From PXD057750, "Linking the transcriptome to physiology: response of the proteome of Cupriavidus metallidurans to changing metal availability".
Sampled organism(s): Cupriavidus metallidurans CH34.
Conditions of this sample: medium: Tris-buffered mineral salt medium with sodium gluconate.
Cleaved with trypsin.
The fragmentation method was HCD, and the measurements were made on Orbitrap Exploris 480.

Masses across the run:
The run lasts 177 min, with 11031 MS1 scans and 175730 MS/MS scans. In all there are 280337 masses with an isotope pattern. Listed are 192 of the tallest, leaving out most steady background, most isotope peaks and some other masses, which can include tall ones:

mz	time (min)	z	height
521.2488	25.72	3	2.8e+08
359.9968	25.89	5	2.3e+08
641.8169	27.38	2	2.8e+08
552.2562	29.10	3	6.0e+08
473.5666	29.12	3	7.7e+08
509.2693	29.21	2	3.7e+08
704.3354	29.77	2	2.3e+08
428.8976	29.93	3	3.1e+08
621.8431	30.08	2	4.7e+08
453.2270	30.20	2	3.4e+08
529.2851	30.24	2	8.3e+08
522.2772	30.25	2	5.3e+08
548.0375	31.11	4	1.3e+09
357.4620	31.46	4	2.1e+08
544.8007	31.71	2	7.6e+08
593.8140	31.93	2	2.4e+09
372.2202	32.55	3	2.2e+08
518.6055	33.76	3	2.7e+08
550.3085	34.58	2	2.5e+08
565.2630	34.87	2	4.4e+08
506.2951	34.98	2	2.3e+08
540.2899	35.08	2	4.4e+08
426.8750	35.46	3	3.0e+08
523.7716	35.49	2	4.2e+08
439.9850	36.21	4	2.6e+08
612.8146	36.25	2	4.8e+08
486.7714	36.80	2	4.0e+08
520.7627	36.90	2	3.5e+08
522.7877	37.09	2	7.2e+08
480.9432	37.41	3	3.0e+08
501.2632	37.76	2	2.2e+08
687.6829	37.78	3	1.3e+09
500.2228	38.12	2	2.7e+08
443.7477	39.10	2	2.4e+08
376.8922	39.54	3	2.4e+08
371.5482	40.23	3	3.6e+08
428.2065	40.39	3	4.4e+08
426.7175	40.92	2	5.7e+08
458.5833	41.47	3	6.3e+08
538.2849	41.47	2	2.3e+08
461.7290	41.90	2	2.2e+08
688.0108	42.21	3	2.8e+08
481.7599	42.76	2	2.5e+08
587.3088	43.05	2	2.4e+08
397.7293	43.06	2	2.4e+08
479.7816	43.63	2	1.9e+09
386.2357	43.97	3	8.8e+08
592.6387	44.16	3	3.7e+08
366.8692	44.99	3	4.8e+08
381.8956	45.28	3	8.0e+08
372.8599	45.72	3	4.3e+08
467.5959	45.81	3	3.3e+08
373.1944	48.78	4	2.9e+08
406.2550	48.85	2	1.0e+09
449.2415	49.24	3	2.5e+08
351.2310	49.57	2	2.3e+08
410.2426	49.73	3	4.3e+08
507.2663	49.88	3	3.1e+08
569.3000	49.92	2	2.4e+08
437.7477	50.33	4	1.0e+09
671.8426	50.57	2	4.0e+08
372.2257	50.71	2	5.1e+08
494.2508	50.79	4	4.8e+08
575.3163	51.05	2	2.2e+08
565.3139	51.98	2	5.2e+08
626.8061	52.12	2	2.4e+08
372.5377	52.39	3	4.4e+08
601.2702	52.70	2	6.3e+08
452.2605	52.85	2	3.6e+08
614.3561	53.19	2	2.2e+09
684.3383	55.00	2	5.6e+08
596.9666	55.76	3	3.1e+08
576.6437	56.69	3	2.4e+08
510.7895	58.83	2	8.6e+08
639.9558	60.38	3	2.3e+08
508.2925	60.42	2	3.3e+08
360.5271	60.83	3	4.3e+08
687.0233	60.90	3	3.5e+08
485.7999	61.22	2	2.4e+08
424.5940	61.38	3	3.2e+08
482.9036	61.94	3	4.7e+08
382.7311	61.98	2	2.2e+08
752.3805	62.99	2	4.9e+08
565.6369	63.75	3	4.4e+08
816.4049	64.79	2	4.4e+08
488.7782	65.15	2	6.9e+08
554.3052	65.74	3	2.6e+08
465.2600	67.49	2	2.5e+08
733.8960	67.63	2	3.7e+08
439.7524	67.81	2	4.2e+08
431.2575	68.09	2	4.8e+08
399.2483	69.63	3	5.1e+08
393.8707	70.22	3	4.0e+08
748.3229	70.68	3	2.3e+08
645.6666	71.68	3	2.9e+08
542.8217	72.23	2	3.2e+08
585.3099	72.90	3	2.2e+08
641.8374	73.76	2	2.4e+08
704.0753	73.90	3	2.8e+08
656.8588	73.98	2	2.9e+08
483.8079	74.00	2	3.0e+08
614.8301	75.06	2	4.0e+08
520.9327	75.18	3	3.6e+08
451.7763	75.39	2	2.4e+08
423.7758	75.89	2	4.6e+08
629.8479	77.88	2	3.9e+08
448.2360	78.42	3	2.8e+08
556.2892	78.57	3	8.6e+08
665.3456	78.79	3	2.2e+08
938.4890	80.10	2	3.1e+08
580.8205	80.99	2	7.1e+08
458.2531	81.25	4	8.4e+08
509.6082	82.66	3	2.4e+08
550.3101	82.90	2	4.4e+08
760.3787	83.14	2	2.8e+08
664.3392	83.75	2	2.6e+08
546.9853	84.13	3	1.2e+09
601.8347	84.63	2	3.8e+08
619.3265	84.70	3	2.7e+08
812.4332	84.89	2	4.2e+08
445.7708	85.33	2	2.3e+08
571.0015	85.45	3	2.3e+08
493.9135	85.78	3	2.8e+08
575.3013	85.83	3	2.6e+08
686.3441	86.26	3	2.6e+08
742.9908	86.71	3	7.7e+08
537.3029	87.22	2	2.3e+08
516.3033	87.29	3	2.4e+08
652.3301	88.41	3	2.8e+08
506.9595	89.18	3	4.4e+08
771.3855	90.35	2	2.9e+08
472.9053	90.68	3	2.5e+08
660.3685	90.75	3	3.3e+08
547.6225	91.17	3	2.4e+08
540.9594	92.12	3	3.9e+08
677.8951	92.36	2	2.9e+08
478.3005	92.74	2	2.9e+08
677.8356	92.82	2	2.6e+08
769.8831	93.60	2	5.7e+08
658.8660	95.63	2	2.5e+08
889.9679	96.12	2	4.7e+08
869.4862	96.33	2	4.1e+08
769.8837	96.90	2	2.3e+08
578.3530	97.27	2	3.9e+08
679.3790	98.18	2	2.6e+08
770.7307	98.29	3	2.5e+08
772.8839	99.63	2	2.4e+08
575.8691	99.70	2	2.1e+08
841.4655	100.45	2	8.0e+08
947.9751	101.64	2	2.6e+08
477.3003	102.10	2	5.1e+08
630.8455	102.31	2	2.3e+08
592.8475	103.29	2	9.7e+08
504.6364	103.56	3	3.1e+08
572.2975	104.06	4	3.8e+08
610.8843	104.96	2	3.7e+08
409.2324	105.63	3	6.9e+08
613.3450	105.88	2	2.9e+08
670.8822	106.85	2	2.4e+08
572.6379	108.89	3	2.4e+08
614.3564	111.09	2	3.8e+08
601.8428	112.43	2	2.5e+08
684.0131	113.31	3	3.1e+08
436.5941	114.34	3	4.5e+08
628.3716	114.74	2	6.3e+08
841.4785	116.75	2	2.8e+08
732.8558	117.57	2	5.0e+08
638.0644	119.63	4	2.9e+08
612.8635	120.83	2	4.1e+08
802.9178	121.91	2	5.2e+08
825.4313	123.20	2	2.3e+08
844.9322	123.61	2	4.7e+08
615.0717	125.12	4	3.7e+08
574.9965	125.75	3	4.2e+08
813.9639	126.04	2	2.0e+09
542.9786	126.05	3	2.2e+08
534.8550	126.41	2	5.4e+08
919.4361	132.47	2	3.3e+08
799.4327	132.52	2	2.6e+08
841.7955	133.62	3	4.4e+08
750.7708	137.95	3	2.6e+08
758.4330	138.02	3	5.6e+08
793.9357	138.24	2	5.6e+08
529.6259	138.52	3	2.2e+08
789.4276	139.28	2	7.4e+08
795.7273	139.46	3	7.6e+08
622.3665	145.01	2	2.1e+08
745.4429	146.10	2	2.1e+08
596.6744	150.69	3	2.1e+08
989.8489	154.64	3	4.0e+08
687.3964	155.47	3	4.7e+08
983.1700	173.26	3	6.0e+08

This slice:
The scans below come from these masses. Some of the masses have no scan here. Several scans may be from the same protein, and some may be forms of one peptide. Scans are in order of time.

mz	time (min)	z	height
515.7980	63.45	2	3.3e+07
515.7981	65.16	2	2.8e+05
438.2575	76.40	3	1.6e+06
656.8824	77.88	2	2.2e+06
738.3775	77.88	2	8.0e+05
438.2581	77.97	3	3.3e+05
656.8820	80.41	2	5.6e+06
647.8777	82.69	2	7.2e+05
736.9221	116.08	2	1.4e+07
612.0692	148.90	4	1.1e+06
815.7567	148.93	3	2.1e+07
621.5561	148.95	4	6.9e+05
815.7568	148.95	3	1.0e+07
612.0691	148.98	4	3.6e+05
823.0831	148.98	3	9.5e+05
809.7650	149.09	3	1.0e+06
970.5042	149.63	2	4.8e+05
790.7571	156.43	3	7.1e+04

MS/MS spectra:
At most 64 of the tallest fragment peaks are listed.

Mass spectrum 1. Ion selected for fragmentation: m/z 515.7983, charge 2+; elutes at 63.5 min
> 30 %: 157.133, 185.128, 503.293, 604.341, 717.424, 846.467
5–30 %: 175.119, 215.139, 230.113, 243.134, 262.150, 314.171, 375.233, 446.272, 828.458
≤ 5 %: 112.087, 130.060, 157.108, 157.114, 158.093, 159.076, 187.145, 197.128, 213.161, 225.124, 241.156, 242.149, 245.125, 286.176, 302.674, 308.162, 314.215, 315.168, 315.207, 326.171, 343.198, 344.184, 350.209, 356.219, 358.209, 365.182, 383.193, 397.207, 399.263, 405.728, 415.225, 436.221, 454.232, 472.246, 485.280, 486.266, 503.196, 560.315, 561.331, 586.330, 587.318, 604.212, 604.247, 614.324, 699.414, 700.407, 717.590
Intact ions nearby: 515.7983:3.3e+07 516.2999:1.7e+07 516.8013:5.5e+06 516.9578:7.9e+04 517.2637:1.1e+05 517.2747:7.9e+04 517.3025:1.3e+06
What each peak is:
- y1 +R, 175.12
- y2 +S, 262.15
- y3 +I, 375.23
- y4 +A, 446.27
- y5 +G, 503.29
- y6 +T, 604.34
- y6^2, 302.67
- y7 +L, 717.42
- y8 +E, 846.47
- b2 +AL, 185.13
- b3 +E, 314.17
- y1-H2O, 157.11
- y1-NH3, 158.09
- y2-NH3, 245.13
- y3-NH3, 358.21
- y5-H2O, 485.28
- y5-NH3, 486.27
- y6-H2O, 586.33
- y6-NH3, 587.32
- y7-H2O, 699.41
- y7-H2O^2, 350.21
- y8-H2O, 828.46
- y8-NH3^2, 415.23
- a2, 157.13
- a3, 286.18
- internal TG, 159.08
- internal LT-CO, 187.15
- internal LT-H2O, 197.13
- internal LT, 215.14
- internal LE-H2O, 225.12
- internal TGA, 230.11
- internal GAI, 242.15
- internal LE, 243.13
- internal ELT-H2O, 326.17
- internal LTGA, 343.20
- internal ELT, 344.18
- internal LEL, 356.22
- R-NH3 immonium, 112.09
Best candidate: ALELTGAISR
Posterior probability: 0.99
Protein: 2-hydroxychromene-2-carboxylate isomerase (Rmet_2968, Q1LJ35)

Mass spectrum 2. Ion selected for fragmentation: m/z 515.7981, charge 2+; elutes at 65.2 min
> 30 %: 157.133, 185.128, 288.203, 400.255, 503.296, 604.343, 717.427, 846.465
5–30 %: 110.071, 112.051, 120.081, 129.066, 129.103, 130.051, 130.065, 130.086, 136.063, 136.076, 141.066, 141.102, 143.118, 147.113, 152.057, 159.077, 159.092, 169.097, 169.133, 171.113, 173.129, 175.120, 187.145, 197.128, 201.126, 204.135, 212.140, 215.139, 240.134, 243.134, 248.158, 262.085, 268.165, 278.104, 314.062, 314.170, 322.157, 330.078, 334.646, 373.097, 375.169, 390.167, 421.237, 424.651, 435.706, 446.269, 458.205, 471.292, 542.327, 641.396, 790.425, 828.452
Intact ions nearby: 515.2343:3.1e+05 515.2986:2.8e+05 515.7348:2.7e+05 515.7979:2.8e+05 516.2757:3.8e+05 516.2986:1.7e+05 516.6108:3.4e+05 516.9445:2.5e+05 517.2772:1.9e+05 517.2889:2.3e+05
The same precursor as scan 1, but 2 min later. Shared peaks include that scan's b2, b3, y1, y4, y5, y6, y7 and y8.
What each peak is:
- y1 +R, 175.12
- y4 +AIS, 446.27
- y5 +G, 503.30
- y6 +T, 604.34
- y7 +L, 717.43
- y8 +E, 846.47
- b2 +AL, 185.13
- b3 +E, 314.17
- y8-H2O, 828.45
- a2, 157.13
- internal GA, 129.07
- internal TG-H2O, 141.07
- internal TG, 159.08
- internal IS-CO, 173.13
- internal LT-CO, 187.15
- internal LT-H2O, 197.13
- internal IS, 201.13
- internal LT, 215.14
- internal LE, 243.13
Best candidate: ALELTGAISR
Posterior probability: 0.99
Protein: 2-hydroxychromene-2-carboxylate isomerase (Rmet_2968, Q1LJ35)

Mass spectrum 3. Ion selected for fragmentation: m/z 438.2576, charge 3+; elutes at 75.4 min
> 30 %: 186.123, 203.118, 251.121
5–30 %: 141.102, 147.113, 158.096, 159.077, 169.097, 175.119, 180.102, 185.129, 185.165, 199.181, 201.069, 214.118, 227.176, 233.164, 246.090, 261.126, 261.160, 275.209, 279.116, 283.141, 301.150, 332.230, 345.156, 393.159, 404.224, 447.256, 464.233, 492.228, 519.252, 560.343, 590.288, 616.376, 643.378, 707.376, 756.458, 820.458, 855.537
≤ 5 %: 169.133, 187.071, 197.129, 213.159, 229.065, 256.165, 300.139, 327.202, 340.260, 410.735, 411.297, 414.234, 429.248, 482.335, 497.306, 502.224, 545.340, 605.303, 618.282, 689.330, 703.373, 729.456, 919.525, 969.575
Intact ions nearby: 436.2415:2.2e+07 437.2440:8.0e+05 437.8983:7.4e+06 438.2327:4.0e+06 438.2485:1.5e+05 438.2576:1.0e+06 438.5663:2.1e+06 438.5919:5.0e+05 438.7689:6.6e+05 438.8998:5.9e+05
What each peak is:
- y1 +R, 175.12
- y4 +GTA, 404.22
- y5 +N(+0.98), 519.25
- y6 +A, 590.29
- y7 +L, 703.37
- b2 +LI, 227.18
- b3 +I, 340.26
- b4 +A, 411.30
- b5 +A, 482.34
- y5-NH3, 502.22
- a2, 199.18
Best candidate: LIIAAQLAN(+0.98)GTAR
Posterior probability: 0.99
Protein: 2-hydroxychromene-2-carboxylate isomerase (Rmet_2968, Q1LJ35)

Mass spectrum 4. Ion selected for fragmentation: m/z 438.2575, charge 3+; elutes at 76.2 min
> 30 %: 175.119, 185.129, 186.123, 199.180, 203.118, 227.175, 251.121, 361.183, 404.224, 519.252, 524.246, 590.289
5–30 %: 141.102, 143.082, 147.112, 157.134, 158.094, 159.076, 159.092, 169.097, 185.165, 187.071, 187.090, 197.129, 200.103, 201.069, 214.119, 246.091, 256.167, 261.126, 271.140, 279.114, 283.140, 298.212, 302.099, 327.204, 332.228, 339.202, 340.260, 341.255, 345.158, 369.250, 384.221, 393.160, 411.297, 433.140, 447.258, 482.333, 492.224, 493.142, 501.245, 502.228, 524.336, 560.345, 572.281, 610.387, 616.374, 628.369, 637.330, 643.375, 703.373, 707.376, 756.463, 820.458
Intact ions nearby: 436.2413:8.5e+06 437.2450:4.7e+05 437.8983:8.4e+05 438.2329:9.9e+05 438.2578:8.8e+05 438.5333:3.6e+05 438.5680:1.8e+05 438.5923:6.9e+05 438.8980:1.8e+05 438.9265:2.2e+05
The same precursor as scan 3. Recurring here: scan 3's b3, b4, b5, y1, y4, y5, y6 and y7.
What each peak is:
- y1 +R, 175.12
- y4 +GTA, 404.22
- y5 +N(+0.98), 519.25
- y6 +A, 590.29
- y7 +L, 703.37
- b2 +LI, 227.18
- b3 +I, 340.26
- b4 +A, 411.30
- b5 +A, 482.33
- b6 +Q, 610.39
- y1-NH3, 158.09
- y5-H2O, 501.25
- y5-NH3, 502.23
- y5-H2O^2, 251.12
- y6-H2O, 572.28
- a2, 199.18
- internal IAA, 256.17
- internal AAQ, 271.14
- internal IIA, 298.21
- internal IIAA, 369.25
- internal IAAQ, 384.22
Best candidate: LIIAAQLAN(+0.98)GTAR
Posterior probability: 0.99
Protein: 2-hydroxychromene-2-carboxylate isomerase (Rmet_2968, Q1LJ35)

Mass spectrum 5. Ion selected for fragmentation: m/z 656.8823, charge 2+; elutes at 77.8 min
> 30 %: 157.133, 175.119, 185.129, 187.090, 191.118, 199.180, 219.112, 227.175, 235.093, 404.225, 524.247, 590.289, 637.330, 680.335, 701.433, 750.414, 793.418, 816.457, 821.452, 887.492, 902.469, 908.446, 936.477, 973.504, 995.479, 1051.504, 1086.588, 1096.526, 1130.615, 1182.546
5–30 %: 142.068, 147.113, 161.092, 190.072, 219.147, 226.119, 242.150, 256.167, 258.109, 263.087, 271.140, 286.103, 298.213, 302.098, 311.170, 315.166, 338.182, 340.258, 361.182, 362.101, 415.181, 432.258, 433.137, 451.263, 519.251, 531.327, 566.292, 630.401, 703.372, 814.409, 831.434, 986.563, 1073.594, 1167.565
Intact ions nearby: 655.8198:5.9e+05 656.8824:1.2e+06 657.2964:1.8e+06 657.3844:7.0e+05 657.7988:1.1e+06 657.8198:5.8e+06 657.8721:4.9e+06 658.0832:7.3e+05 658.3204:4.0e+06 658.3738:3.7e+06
The same neutral mass as scan 4, at another charge, but 2 min later. Shared peaks include that scan's b2, b3, y1, y4, y5, y6 and y7.
What each peak is:
- y1 +R, 175.12
- y4 +GTA, 404.23
- y5 +N(+0.98), 519.25
- y6 +A, 590.29
- y7 +L, 703.37
- y8 +Q, 831.43
- y9 +A, 902.47
- y10 +A, 973.50
- y11 +I, 1086.59
- b2 +LI, 227.18
- b3 +I, 340.26
- y8-NH3, 814.41
- a2, 199.18
- internal IAA, 256.17
- internal AAQ, 271.14
- internal IIA, 298.21
Best candidate: LIIAAQLAN(+0.98)GTAR
Posterior probability: 0.99
Protein: 2-hydroxychromene-2-carboxylate isomerase (Rmet_2968, Q1LJ35)

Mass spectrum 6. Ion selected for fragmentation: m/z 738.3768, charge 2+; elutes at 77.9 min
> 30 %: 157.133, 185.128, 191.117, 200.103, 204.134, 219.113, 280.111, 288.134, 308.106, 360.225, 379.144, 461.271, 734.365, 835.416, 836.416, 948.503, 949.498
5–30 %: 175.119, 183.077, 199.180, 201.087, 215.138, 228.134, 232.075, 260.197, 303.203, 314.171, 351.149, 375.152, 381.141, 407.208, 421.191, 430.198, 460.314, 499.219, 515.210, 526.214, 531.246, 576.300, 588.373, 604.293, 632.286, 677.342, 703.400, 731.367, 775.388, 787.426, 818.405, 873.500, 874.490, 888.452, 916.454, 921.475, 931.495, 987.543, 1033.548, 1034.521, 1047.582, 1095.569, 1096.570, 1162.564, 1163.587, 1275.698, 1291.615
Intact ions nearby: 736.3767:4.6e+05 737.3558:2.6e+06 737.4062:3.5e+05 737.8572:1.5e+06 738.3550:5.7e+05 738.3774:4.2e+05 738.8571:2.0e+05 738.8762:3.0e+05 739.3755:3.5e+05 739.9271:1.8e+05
What each peak is:
- y2 +LK, 260.20
- y4 +SL, 460.31
- y6 +GA, 588.37
- y7 +D, 703.40
- y9 +GL, 873.50
- y12 +EEC(+57.02), 1291.62
- b2 +IA, 185.13
- b3 +E, 314.17
- a2, 157.13
Best candidate: IAEEC(+57.02)GLDGASLLK
Posterior probability: 0.95
Protein: 2-hydroxychromene-2-carboxylate isomerase (Rmet_2968, Q1LJ35)

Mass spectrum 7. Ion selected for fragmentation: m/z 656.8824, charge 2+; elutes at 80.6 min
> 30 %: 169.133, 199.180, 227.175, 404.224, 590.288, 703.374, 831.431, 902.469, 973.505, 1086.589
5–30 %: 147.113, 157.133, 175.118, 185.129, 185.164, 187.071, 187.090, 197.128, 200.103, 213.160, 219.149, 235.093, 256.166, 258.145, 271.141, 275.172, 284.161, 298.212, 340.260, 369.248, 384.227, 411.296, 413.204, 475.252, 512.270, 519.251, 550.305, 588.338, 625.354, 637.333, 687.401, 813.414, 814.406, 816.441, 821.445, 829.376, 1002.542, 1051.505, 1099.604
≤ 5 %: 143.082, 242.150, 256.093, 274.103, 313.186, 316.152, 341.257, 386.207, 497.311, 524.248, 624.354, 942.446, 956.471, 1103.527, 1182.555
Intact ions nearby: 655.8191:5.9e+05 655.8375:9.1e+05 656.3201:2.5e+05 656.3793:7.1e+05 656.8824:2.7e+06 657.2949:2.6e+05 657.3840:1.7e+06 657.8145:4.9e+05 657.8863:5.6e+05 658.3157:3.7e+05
Same precursor as scan 5, but 3 min later. Shared peaks include that scan's y4, y5, y6, y7, y8, y9, y10 and y11.
What each peak is:
- y1 +R, 175.12
- y4 +GTA, 404.22
- y5 +N(+0.98), 519.25
- y6 +A, 590.29
- y7 +L, 703.37
- y8 +Q, 831.43
- y9 +A, 902.47
- y10 +A, 973.51
- y11 +I, 1086.59
- b2 +LI, 227.18
- b3 +I, 340.26
- b4 +A, 411.30
- y8-H2O, 813.41
- y8-NH3, 814.41
- y10-NH3, 956.47
- a2, 199.18
- internal AA, 143.08
- internal IA-CO, 157.13
- internal IA, 185.13
- internal AN(+0.98), 187.07
- internal AQ, 200.10
- internal QL, 242.15
- internal N(+0.98)GT-H2O, 256.09
- internal IAA, 256.17
- internal AAQ, 271.14
- internal N(+0.98)GT, 274.10
- internal IIA, 298.21
- internal AQL, 313.19
- internal IIAA, 369.25
- internal IAAQ, 384.23
Best candidate: LIIAAQLAN(+0.98)GTAR
Posterior probability: 0.99
Protein: 2-hydroxychromene-2-carboxylate isomerase (Rmet_2968, Q1LJ35)

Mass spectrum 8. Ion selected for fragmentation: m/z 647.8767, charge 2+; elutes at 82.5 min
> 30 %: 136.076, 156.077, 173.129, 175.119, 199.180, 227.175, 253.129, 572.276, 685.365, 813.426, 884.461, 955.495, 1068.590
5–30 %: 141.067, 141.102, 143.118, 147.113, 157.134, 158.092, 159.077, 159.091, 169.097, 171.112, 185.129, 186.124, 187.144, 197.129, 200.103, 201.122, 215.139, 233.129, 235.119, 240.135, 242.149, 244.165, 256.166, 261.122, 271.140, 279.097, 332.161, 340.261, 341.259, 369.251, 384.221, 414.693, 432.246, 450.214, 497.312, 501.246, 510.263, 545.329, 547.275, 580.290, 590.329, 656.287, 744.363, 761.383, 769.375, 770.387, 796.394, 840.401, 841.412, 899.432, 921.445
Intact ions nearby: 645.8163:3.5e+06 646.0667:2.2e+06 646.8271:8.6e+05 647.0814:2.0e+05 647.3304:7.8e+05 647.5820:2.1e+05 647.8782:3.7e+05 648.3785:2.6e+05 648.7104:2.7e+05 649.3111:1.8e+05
Against scan 5, this peptide measures about 18.01 Da lighter. Recurring here: scan 5's b2, b3 and y1. Moved by the same mass: that scan's y5 to 501.25, y6 to 572.28, y7 to 685.37, y8 to 813.43, y9 to 884.46.
What each peak is:
- y1 +R, 175.12
- y5, 501.25
- y6 +A, 572.28
- y7 +L, 685.37
- y8 +Q, 813.43
- y9 +A, 884.46
- y10 +A, 955.50
- y11 +I, 1068.59
- b2 +LI, 227.18
- b3 +I, 340.26
- y1-NH3, 158.09
- y8-NH3, 796.39
- a2, 199.18
- internal GT-H2O, 141.07
- internal IA-CO, 157.13
- internal GT, 159.08
- internal IA, 185.13
- internal AQ, 200.10
- internal QL, 242.15
- internal IAA, 256.17
- internal AAQ, 271.14
- internal IIAA, 369.25
Best candidate: LIIAAQLAN(-17.03)GTAR
Posterior probability: 0.70
Runners-up: anything else 0.30
Protein: 2-hydroxychromene-2-carboxylate isomerase (Rmet_2968, Q1LJ35), if the peptide is right

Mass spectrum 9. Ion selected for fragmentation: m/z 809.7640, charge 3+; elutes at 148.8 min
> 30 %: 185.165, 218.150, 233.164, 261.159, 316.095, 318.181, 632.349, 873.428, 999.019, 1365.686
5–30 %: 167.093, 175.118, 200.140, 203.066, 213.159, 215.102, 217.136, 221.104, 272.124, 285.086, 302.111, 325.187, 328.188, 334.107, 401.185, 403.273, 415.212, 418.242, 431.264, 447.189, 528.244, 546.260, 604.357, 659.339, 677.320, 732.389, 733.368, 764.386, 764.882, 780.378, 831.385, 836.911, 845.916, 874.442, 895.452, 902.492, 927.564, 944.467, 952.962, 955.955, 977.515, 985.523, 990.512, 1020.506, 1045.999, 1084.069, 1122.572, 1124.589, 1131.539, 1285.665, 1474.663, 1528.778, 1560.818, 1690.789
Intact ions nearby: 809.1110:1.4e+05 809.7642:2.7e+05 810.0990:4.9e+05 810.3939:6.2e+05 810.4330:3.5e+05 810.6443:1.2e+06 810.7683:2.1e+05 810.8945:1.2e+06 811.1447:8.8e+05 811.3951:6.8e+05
What each peak is:
- y1 +R, 175.12
- y4 +TAA, 418.24
- y7 +SGD, 677.32
- y9 +PV, 873.43
- y10 +F, 1020.51
- y13 +PTF, 1365.69
- y14^2 +H(+57.02), 780.38
- y15^2 +L, 836.91
- y18^2 +PLN, 999.02
- y20^2 +GI, 1084.07
- b2 +FL, 261.16
- b3 +G, 318.18
- b4 +I, 431.26
- y18-NH3^2, 990.51
- a2, 233.16
- internal PLN, 325.19
- internal PLNLH(+57.02), 632.35
Best candidate: FLGIPLNLH(+57.02)PTFFPVSGDTAAR
Posterior probability: 0.90
Protein: 2-hydroxychromene-2-carboxylate isomerase (Rmet_2968, Q1LJ35)

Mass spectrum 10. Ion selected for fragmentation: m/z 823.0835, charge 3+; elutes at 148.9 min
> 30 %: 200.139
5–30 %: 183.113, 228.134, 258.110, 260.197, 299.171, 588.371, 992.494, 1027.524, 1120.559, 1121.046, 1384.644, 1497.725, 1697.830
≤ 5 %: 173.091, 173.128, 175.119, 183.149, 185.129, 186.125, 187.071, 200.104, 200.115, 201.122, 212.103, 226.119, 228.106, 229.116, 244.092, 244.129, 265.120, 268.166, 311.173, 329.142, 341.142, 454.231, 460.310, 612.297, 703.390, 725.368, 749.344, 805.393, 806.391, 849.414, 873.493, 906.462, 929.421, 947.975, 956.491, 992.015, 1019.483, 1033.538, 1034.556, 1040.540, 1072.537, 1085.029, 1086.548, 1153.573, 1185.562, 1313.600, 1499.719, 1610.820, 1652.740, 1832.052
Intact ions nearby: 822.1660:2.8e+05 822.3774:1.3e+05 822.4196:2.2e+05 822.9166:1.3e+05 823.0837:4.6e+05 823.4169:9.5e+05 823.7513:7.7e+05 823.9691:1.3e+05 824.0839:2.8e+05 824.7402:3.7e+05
Against scan 6, the neutral mass is about 991.49 Da heavier. Shared peaks include scan 6's y2, y4, y6, y7 and y9.
What each peak is:
- y2 +LK, 260.20
- y4 +SL, 460.31
- y6 +GA, 588.37
- y7 +D, 703.39
- y9 +GL, 873.49
- y10 +C(+57.02), 1033.54
- y12 +E(+21.98)E, 1313.60
- y13 +A, 1384.64
- y14 +I, 1497.73
- y15 +L, 1610.82
- y16 +S, 1697.83
- y16^2, 849.41
- y18^2 +TL, 956.49
- y19^2 +A, 992.02
- y20^2 +A, 1027.52
- y21^2 +D, 1085.03
- y22^2 +A, 1120.56
- b2 +NI, 228.13
- b3 +A, 299.17
- y18-NH3^2, 947.98
- a2, 200.14
- internal AT, 173.09
- internal LS-CO, 173.13
- internal LS-H2O, 183.11
- internal IA, 185.13
- internal AD, 187.07
- internal LS, 201.12
- internal AAT-H2O, 226.12
- internal LD, 229.12
- internal DGA, 244.09
- internal AAT, 244.13
- internal ADA, 258.11
Best candidate: NIADAATLSLIAEEC(+57.02)GLDGASLLK + a sodium ion in place of a proton (+21.982 Da) (site open)
Posterior probability: 0.90
Protein: 2-hydroxychromene-2-carboxylate isomerase (Rmet_2968, Q1LJ35)

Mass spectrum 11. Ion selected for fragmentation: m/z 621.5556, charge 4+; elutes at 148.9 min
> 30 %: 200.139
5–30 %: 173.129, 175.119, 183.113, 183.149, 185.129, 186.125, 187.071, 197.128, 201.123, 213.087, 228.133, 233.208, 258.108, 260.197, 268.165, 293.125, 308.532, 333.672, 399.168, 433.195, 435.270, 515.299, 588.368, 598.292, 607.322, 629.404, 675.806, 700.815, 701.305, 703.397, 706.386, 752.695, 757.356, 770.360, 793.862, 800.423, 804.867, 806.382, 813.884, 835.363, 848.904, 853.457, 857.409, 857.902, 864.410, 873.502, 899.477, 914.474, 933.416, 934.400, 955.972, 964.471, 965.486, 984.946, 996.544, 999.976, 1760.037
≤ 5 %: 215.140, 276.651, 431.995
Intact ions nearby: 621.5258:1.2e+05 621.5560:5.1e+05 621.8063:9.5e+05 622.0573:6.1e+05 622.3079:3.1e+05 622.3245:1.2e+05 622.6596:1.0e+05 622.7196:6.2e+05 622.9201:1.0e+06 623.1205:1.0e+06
What each peak is:
- y2 +LK, 260.20
- y6, 588.37
- y7 +D, 703.40
- y9 +GL, 873.50
- y13^2, 700.82
- y14^2 +I, 757.36
- y15^2 +L, 813.88
- y16^2 +S, 857.41
- y18^2 +TL, 964.47
- y19^2 +A, 999.98
- b2 +NI, 228.13
- y16-NH3^2, 848.90
- y18-NH3^2, 955.97
- a2, 200.14
- internal ADA, 258.11
Best candidate: NIADAATLSLIAEEC(+57.02)GLDGASLLK plus a calcium ion in place of two protons (+37.947 Da), site not determined
Posterior probability: 0.40
Runners-up: anything else 0.60
Protein: 2-hydroxychromene-2-carboxylate isomerase (Rmet_2968, Q1LJ35), if the peptide is right

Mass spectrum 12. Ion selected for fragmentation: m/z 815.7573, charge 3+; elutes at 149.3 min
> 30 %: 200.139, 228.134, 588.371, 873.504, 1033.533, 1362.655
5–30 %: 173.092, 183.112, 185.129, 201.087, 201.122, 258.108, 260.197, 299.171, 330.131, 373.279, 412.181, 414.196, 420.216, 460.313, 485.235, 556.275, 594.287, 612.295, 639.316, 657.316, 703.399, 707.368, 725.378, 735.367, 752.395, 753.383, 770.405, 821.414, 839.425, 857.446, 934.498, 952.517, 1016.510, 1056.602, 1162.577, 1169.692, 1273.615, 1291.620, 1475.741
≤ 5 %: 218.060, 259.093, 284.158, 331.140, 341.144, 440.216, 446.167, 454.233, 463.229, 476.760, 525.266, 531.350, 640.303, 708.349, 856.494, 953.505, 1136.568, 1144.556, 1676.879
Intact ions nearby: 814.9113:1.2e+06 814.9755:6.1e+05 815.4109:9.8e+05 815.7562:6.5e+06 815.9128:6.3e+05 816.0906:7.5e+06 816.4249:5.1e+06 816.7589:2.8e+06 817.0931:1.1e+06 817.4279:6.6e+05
Relative to scan 10, the neutral mass is about 21.98 Da lighter. Shared peaks include that scan's b2, b3, y2, y4, y6, y7, y9 and y10. Shifted by that mass: scan 10's y12 to 1291.62, y13 to 1362.66, y14 to 1475.74.
What each peak is:
- y2 +LK, 260.20
- y3 +L, 373.28
- y4 +S, 460.31
- y5 +A, 531.35
- y6 +G, 588.37
- y7 +D, 703.40
- y9 +GL, 873.50
- y10 +C(+57.02), 1033.53
- y11 +E, 1162.58
- y12 +E, 1291.62
- y13 +A, 1362.66
- y14 +I, 1475.74
- b2 +NI, 228.13
- b3 +A, 299.17
- b4 +D, 414.20
- b5 +A, 485.24
- b6 +A, 556.28
- b7 +T, 657.32
- b8 +L, 770.41
- y10-NH3, 1016.51
- y11-H2O, 1144.56
- y12-H2O, 1273.62
- b8-H2O, 752.40
- b8-NH3, 753.38
- b9-H2O, 839.43
- b10-H2O, 952.52
- a2, 200.14
- internal AT, 173.09
- internal LS-H2O, 183.11
- internal IA, 185.13
- internal AE, 201.09
- internal LS, 201.12
- internal C(+57.02)G, 218.06
- internal ADA, 258.11
- internal EE, 259.09
- internal AEE, 330.13
- internal C(+57.02)GLD, 446.17
Best candidate: NIADAATLSLIAEEC(+57.02)GLDGASLLK
Posterior probability: 0.99
Protein: 2-hydroxychromene-2-carboxylate isomerase (Rmet_2968, Q1LJ35)

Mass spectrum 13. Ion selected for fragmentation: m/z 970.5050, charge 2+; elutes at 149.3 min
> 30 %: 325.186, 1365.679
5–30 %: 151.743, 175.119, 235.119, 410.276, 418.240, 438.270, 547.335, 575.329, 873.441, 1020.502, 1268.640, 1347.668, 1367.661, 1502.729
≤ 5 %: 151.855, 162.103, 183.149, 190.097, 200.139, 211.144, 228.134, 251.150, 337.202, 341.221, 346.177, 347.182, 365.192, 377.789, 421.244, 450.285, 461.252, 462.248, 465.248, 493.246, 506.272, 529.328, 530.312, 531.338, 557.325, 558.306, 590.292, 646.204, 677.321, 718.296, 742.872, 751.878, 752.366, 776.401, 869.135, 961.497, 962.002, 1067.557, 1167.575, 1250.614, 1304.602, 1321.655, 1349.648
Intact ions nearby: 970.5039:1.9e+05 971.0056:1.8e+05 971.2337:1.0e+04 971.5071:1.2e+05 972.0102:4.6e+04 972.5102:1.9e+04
Compared with scan 9, the neutral mass is about 487.27 Da lighter. Recurring here: scan 9's y1, y4, y7, y9, y10 and y13.
What each peak is:
- y1 +R, 175.12
- y4 +TAA, 418.24
- y6 +GD, 590.29
- y7 +S, 677.32
- y9 +PV, 873.44
- y10 +F, 1020.50
- y11 +F, 1167.58
- y12 +T, 1268.64
- y13 +P, 1365.68
- y14 +H, 1502.73
- y14^2, 751.88
- b2 +PL, 211.14
- b3 +N, 325.19
- b4 +L, 438.27
- b5 +H, 575.33
- b9, 1067.56
- y12-H2O, 1250.61
- y13-H2O, 1347.67
- y14-H2O^2, 742.87
- b4-NH3, 421.24
- b5-H2O, 557.33
- b5-NH3, 558.31
- a2, 183.15
- a4, 410.28
- a5, 547.34
- precursor-H2O^2, 961.50
- precursor-NH3^2, 962.00
- internal LN-CO, 200.14
- internal LN, 228.13
- internal HP, 235.12
- internal LH, 251.15
- internal PTF, 346.18
- internal NLH, 365.19
- internal NLHP, 462.25
- internal PTFF, 493.25
Best candidate: PLNLHPTFFPVSGDTAAR
Posterior probability: 0.99
Protein: 2-hydroxychromene-2-carboxylate isomerase (Rmet_2968, Q1LJ35)

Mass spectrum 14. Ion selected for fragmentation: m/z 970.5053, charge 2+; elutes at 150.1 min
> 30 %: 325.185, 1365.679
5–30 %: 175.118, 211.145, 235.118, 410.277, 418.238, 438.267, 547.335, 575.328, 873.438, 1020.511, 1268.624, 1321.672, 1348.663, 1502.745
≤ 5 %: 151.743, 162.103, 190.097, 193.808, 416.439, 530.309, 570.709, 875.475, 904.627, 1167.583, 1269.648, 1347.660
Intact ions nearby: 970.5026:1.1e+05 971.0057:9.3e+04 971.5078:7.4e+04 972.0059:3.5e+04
The same precursor as scan 13. Shared peaks include scan 13's y1, y4, y9, y10, y11, y12, y13 and y14.
What each peak is:
- y1 +R, 175.12
- y4 +TAA, 418.24
- y9, 873.44
- y10 +F, 1020.51
- y11 +F, 1167.58
- y12 +T, 1268.62
- y13 +P, 1365.68
- y14 +H, 1502.75
- b2 +PL, 211.15
- b3 +N, 325.19
- b4 +L, 438.27
- b5 +H, 575.33
- y13-H2O, 1347.66
- y13-NH3, 1348.66
- a4, 410.28
- a5, 547.34
- internal HP, 235.12
Best candidate: PLNLHPTFFPVSGDTAAR
Posterior probability: 0.99
Protein: 2-hydroxychromene-2-carboxylate isomerase (Rmet_2968, Q1LJ35)

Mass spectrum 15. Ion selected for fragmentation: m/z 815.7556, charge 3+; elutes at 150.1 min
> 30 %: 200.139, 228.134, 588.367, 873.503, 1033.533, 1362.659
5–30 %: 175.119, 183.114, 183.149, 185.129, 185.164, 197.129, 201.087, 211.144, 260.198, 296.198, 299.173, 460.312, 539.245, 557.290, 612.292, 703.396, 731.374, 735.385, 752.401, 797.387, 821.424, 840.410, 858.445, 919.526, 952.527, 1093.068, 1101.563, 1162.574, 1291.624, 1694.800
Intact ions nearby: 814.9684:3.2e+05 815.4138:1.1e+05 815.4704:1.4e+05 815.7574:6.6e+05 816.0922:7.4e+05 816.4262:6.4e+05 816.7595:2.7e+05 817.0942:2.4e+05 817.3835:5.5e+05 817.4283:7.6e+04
Same precursor as scan 12. Shared peaks include that scan's y4, y6, y7, y9, y10, y11, y12 and y13.
What each peak is:
- y2 +LK, 260.20
- y4 +SL, 460.31
- y6 +GA, 588.37
- y7 +D, 703.40
- y9 +GL, 873.50
- y10 +C(+57.02), 1033.53
- y11 +E, 1162.57
- y12 +E, 1291.62
- y13 +A, 1362.66
- b2 +NI, 228.13
- b3 +A, 299.17
- b6-NH3, 539.25
- b8-H2O, 752.40
- b9-NH3, 840.41
- a2, 200.14
- internal IA, 185.13
- internal AE, 201.09
Best candidate: NIADAATLSLIAEEC(+57.02)GLDGASLLK
Posterior probability: 0.90
Protein: 2-hydroxychromene-2-carboxylate isomerase (Rmet_2968, Q1LJ35)

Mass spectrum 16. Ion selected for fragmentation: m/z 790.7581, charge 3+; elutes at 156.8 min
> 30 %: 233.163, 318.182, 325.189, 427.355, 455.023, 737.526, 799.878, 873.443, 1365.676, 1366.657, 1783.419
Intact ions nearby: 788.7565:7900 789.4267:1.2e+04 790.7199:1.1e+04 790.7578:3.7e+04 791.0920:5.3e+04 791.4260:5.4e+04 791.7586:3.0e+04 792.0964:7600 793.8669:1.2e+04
Against scan 9, the neutral mass is about 57.02 Da lighter. Recurring here: that scan's b3, y9 and y13.
What each peak is:
- y9, 873.44
- y13, 1365.68
- b3 +FLG, 318.18
- a2, 233.16
- internal PLN, 325.19
Best candidate: FLGIPLNLHPTFFPVSGDTAAR
Posterior probability: 0.60
Runners-up: anything else 0.40
Protein: 2-hydroxychromene-2-carboxylate isomerase (Rmet_2968, Q1LJ35), if the peptide is right

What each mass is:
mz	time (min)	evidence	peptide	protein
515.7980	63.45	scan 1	ALELTGAISR	2-hydroxychromene-2-carboxylate isomerase (Q1LJ35)
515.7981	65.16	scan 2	ALELTGAISR	2-hydroxychromene-2-carboxylate isomerase (Q1LJ35)
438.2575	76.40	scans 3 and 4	LIIAAQLAN(+0.98)GTAR	2-hydroxychromene-2-carboxylate isomerase (Q1LJ35)
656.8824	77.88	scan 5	LIIAAQLAN(+0.98)GTAR	2-hydroxychromene-2-carboxylate isomerase (Q1LJ35)
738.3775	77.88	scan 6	IAEEC(+57.02)GLDGASLLK	2-hydroxychromene-2-carboxylate isomerase (Q1LJ35)
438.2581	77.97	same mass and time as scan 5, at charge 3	LIIAAQLAN(+0.98)GTAR	2-hydroxychromene-2-carboxylate isomerase (Q1LJ35)
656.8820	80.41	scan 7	LIIAAQLAN(+0.98)GTAR	2-hydroxychromene-2-carboxylate isomerase (Q1LJ35)
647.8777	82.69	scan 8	LIIAAQLAN(-17.03)GTAR (uncertain)	2-hydroxychromene-2-carboxylate isomerase (Q1LJ35), if the peptide is right
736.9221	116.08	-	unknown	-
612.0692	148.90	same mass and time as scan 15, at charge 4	NIADAATLSLIAEEC(+57.02)GLDGASLLK	2-hydroxychromene-2-carboxylate isomerase (Q1LJ35)
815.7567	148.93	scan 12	NIADAATLSLIAEEC(+57.02)GLDGASLLK	2-hydroxychromene-2-carboxylate isomerase (Q1LJ35)
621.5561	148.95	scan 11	NIADAATLSLIAEEC(+57.02)GLDGASLLK plus a calcium ion in place of two protons (+37.947 Da), site not determined (only a guess)	2-hydroxychromene-2-carboxylate isomerase (Q1LJ35), if the peptide is right
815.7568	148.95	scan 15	NIADAATLSLIAEEC(+57.02)GLDGASLLK	2-hydroxychromene-2-carboxylate isomerase (Q1LJ35)
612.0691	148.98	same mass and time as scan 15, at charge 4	NIADAATLSLIAEEC(+57.02)GLDGASLLK	2-hydroxychromene-2-carboxylate isomerase (Q1LJ35)
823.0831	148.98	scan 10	NIADAATLSLIAEEC(+57.02)GLDGASLLK + a sodium ion in place of a proton (+21.982 Da) (site open)	2-hydroxychromene-2-carboxylate isomerase (Q1LJ35)
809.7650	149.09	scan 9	FLGIPLNLH(+57.02)PTFFPVSGDTAAR	2-hydroxychromene-2-carboxylate isomerase (Q1LJ35)
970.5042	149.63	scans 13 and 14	PLNLHPTFFPVSGDTAAR	2-hydroxychromene-2-carboxylate isomerase (Q1LJ35)
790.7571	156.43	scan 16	FLGIPLNLHPTFFPVSGDTAAR (uncertain)	2-hydroxychromene-2-carboxylate isomerase (Q1LJ35), if the peptide is right

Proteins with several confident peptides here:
- Scans 1, 2, 3, 4, 5, 6, 7, 9, 10, 12, 13, 14 and 15: 6 peptides of 2-hydroxychromene-2-carboxylate isomerase (Rmet_2968, Q1LJ35). These scans cover residues 74-118 and 126-149 of its 201 residues. Scans 8, 11 and 16 may belong here too.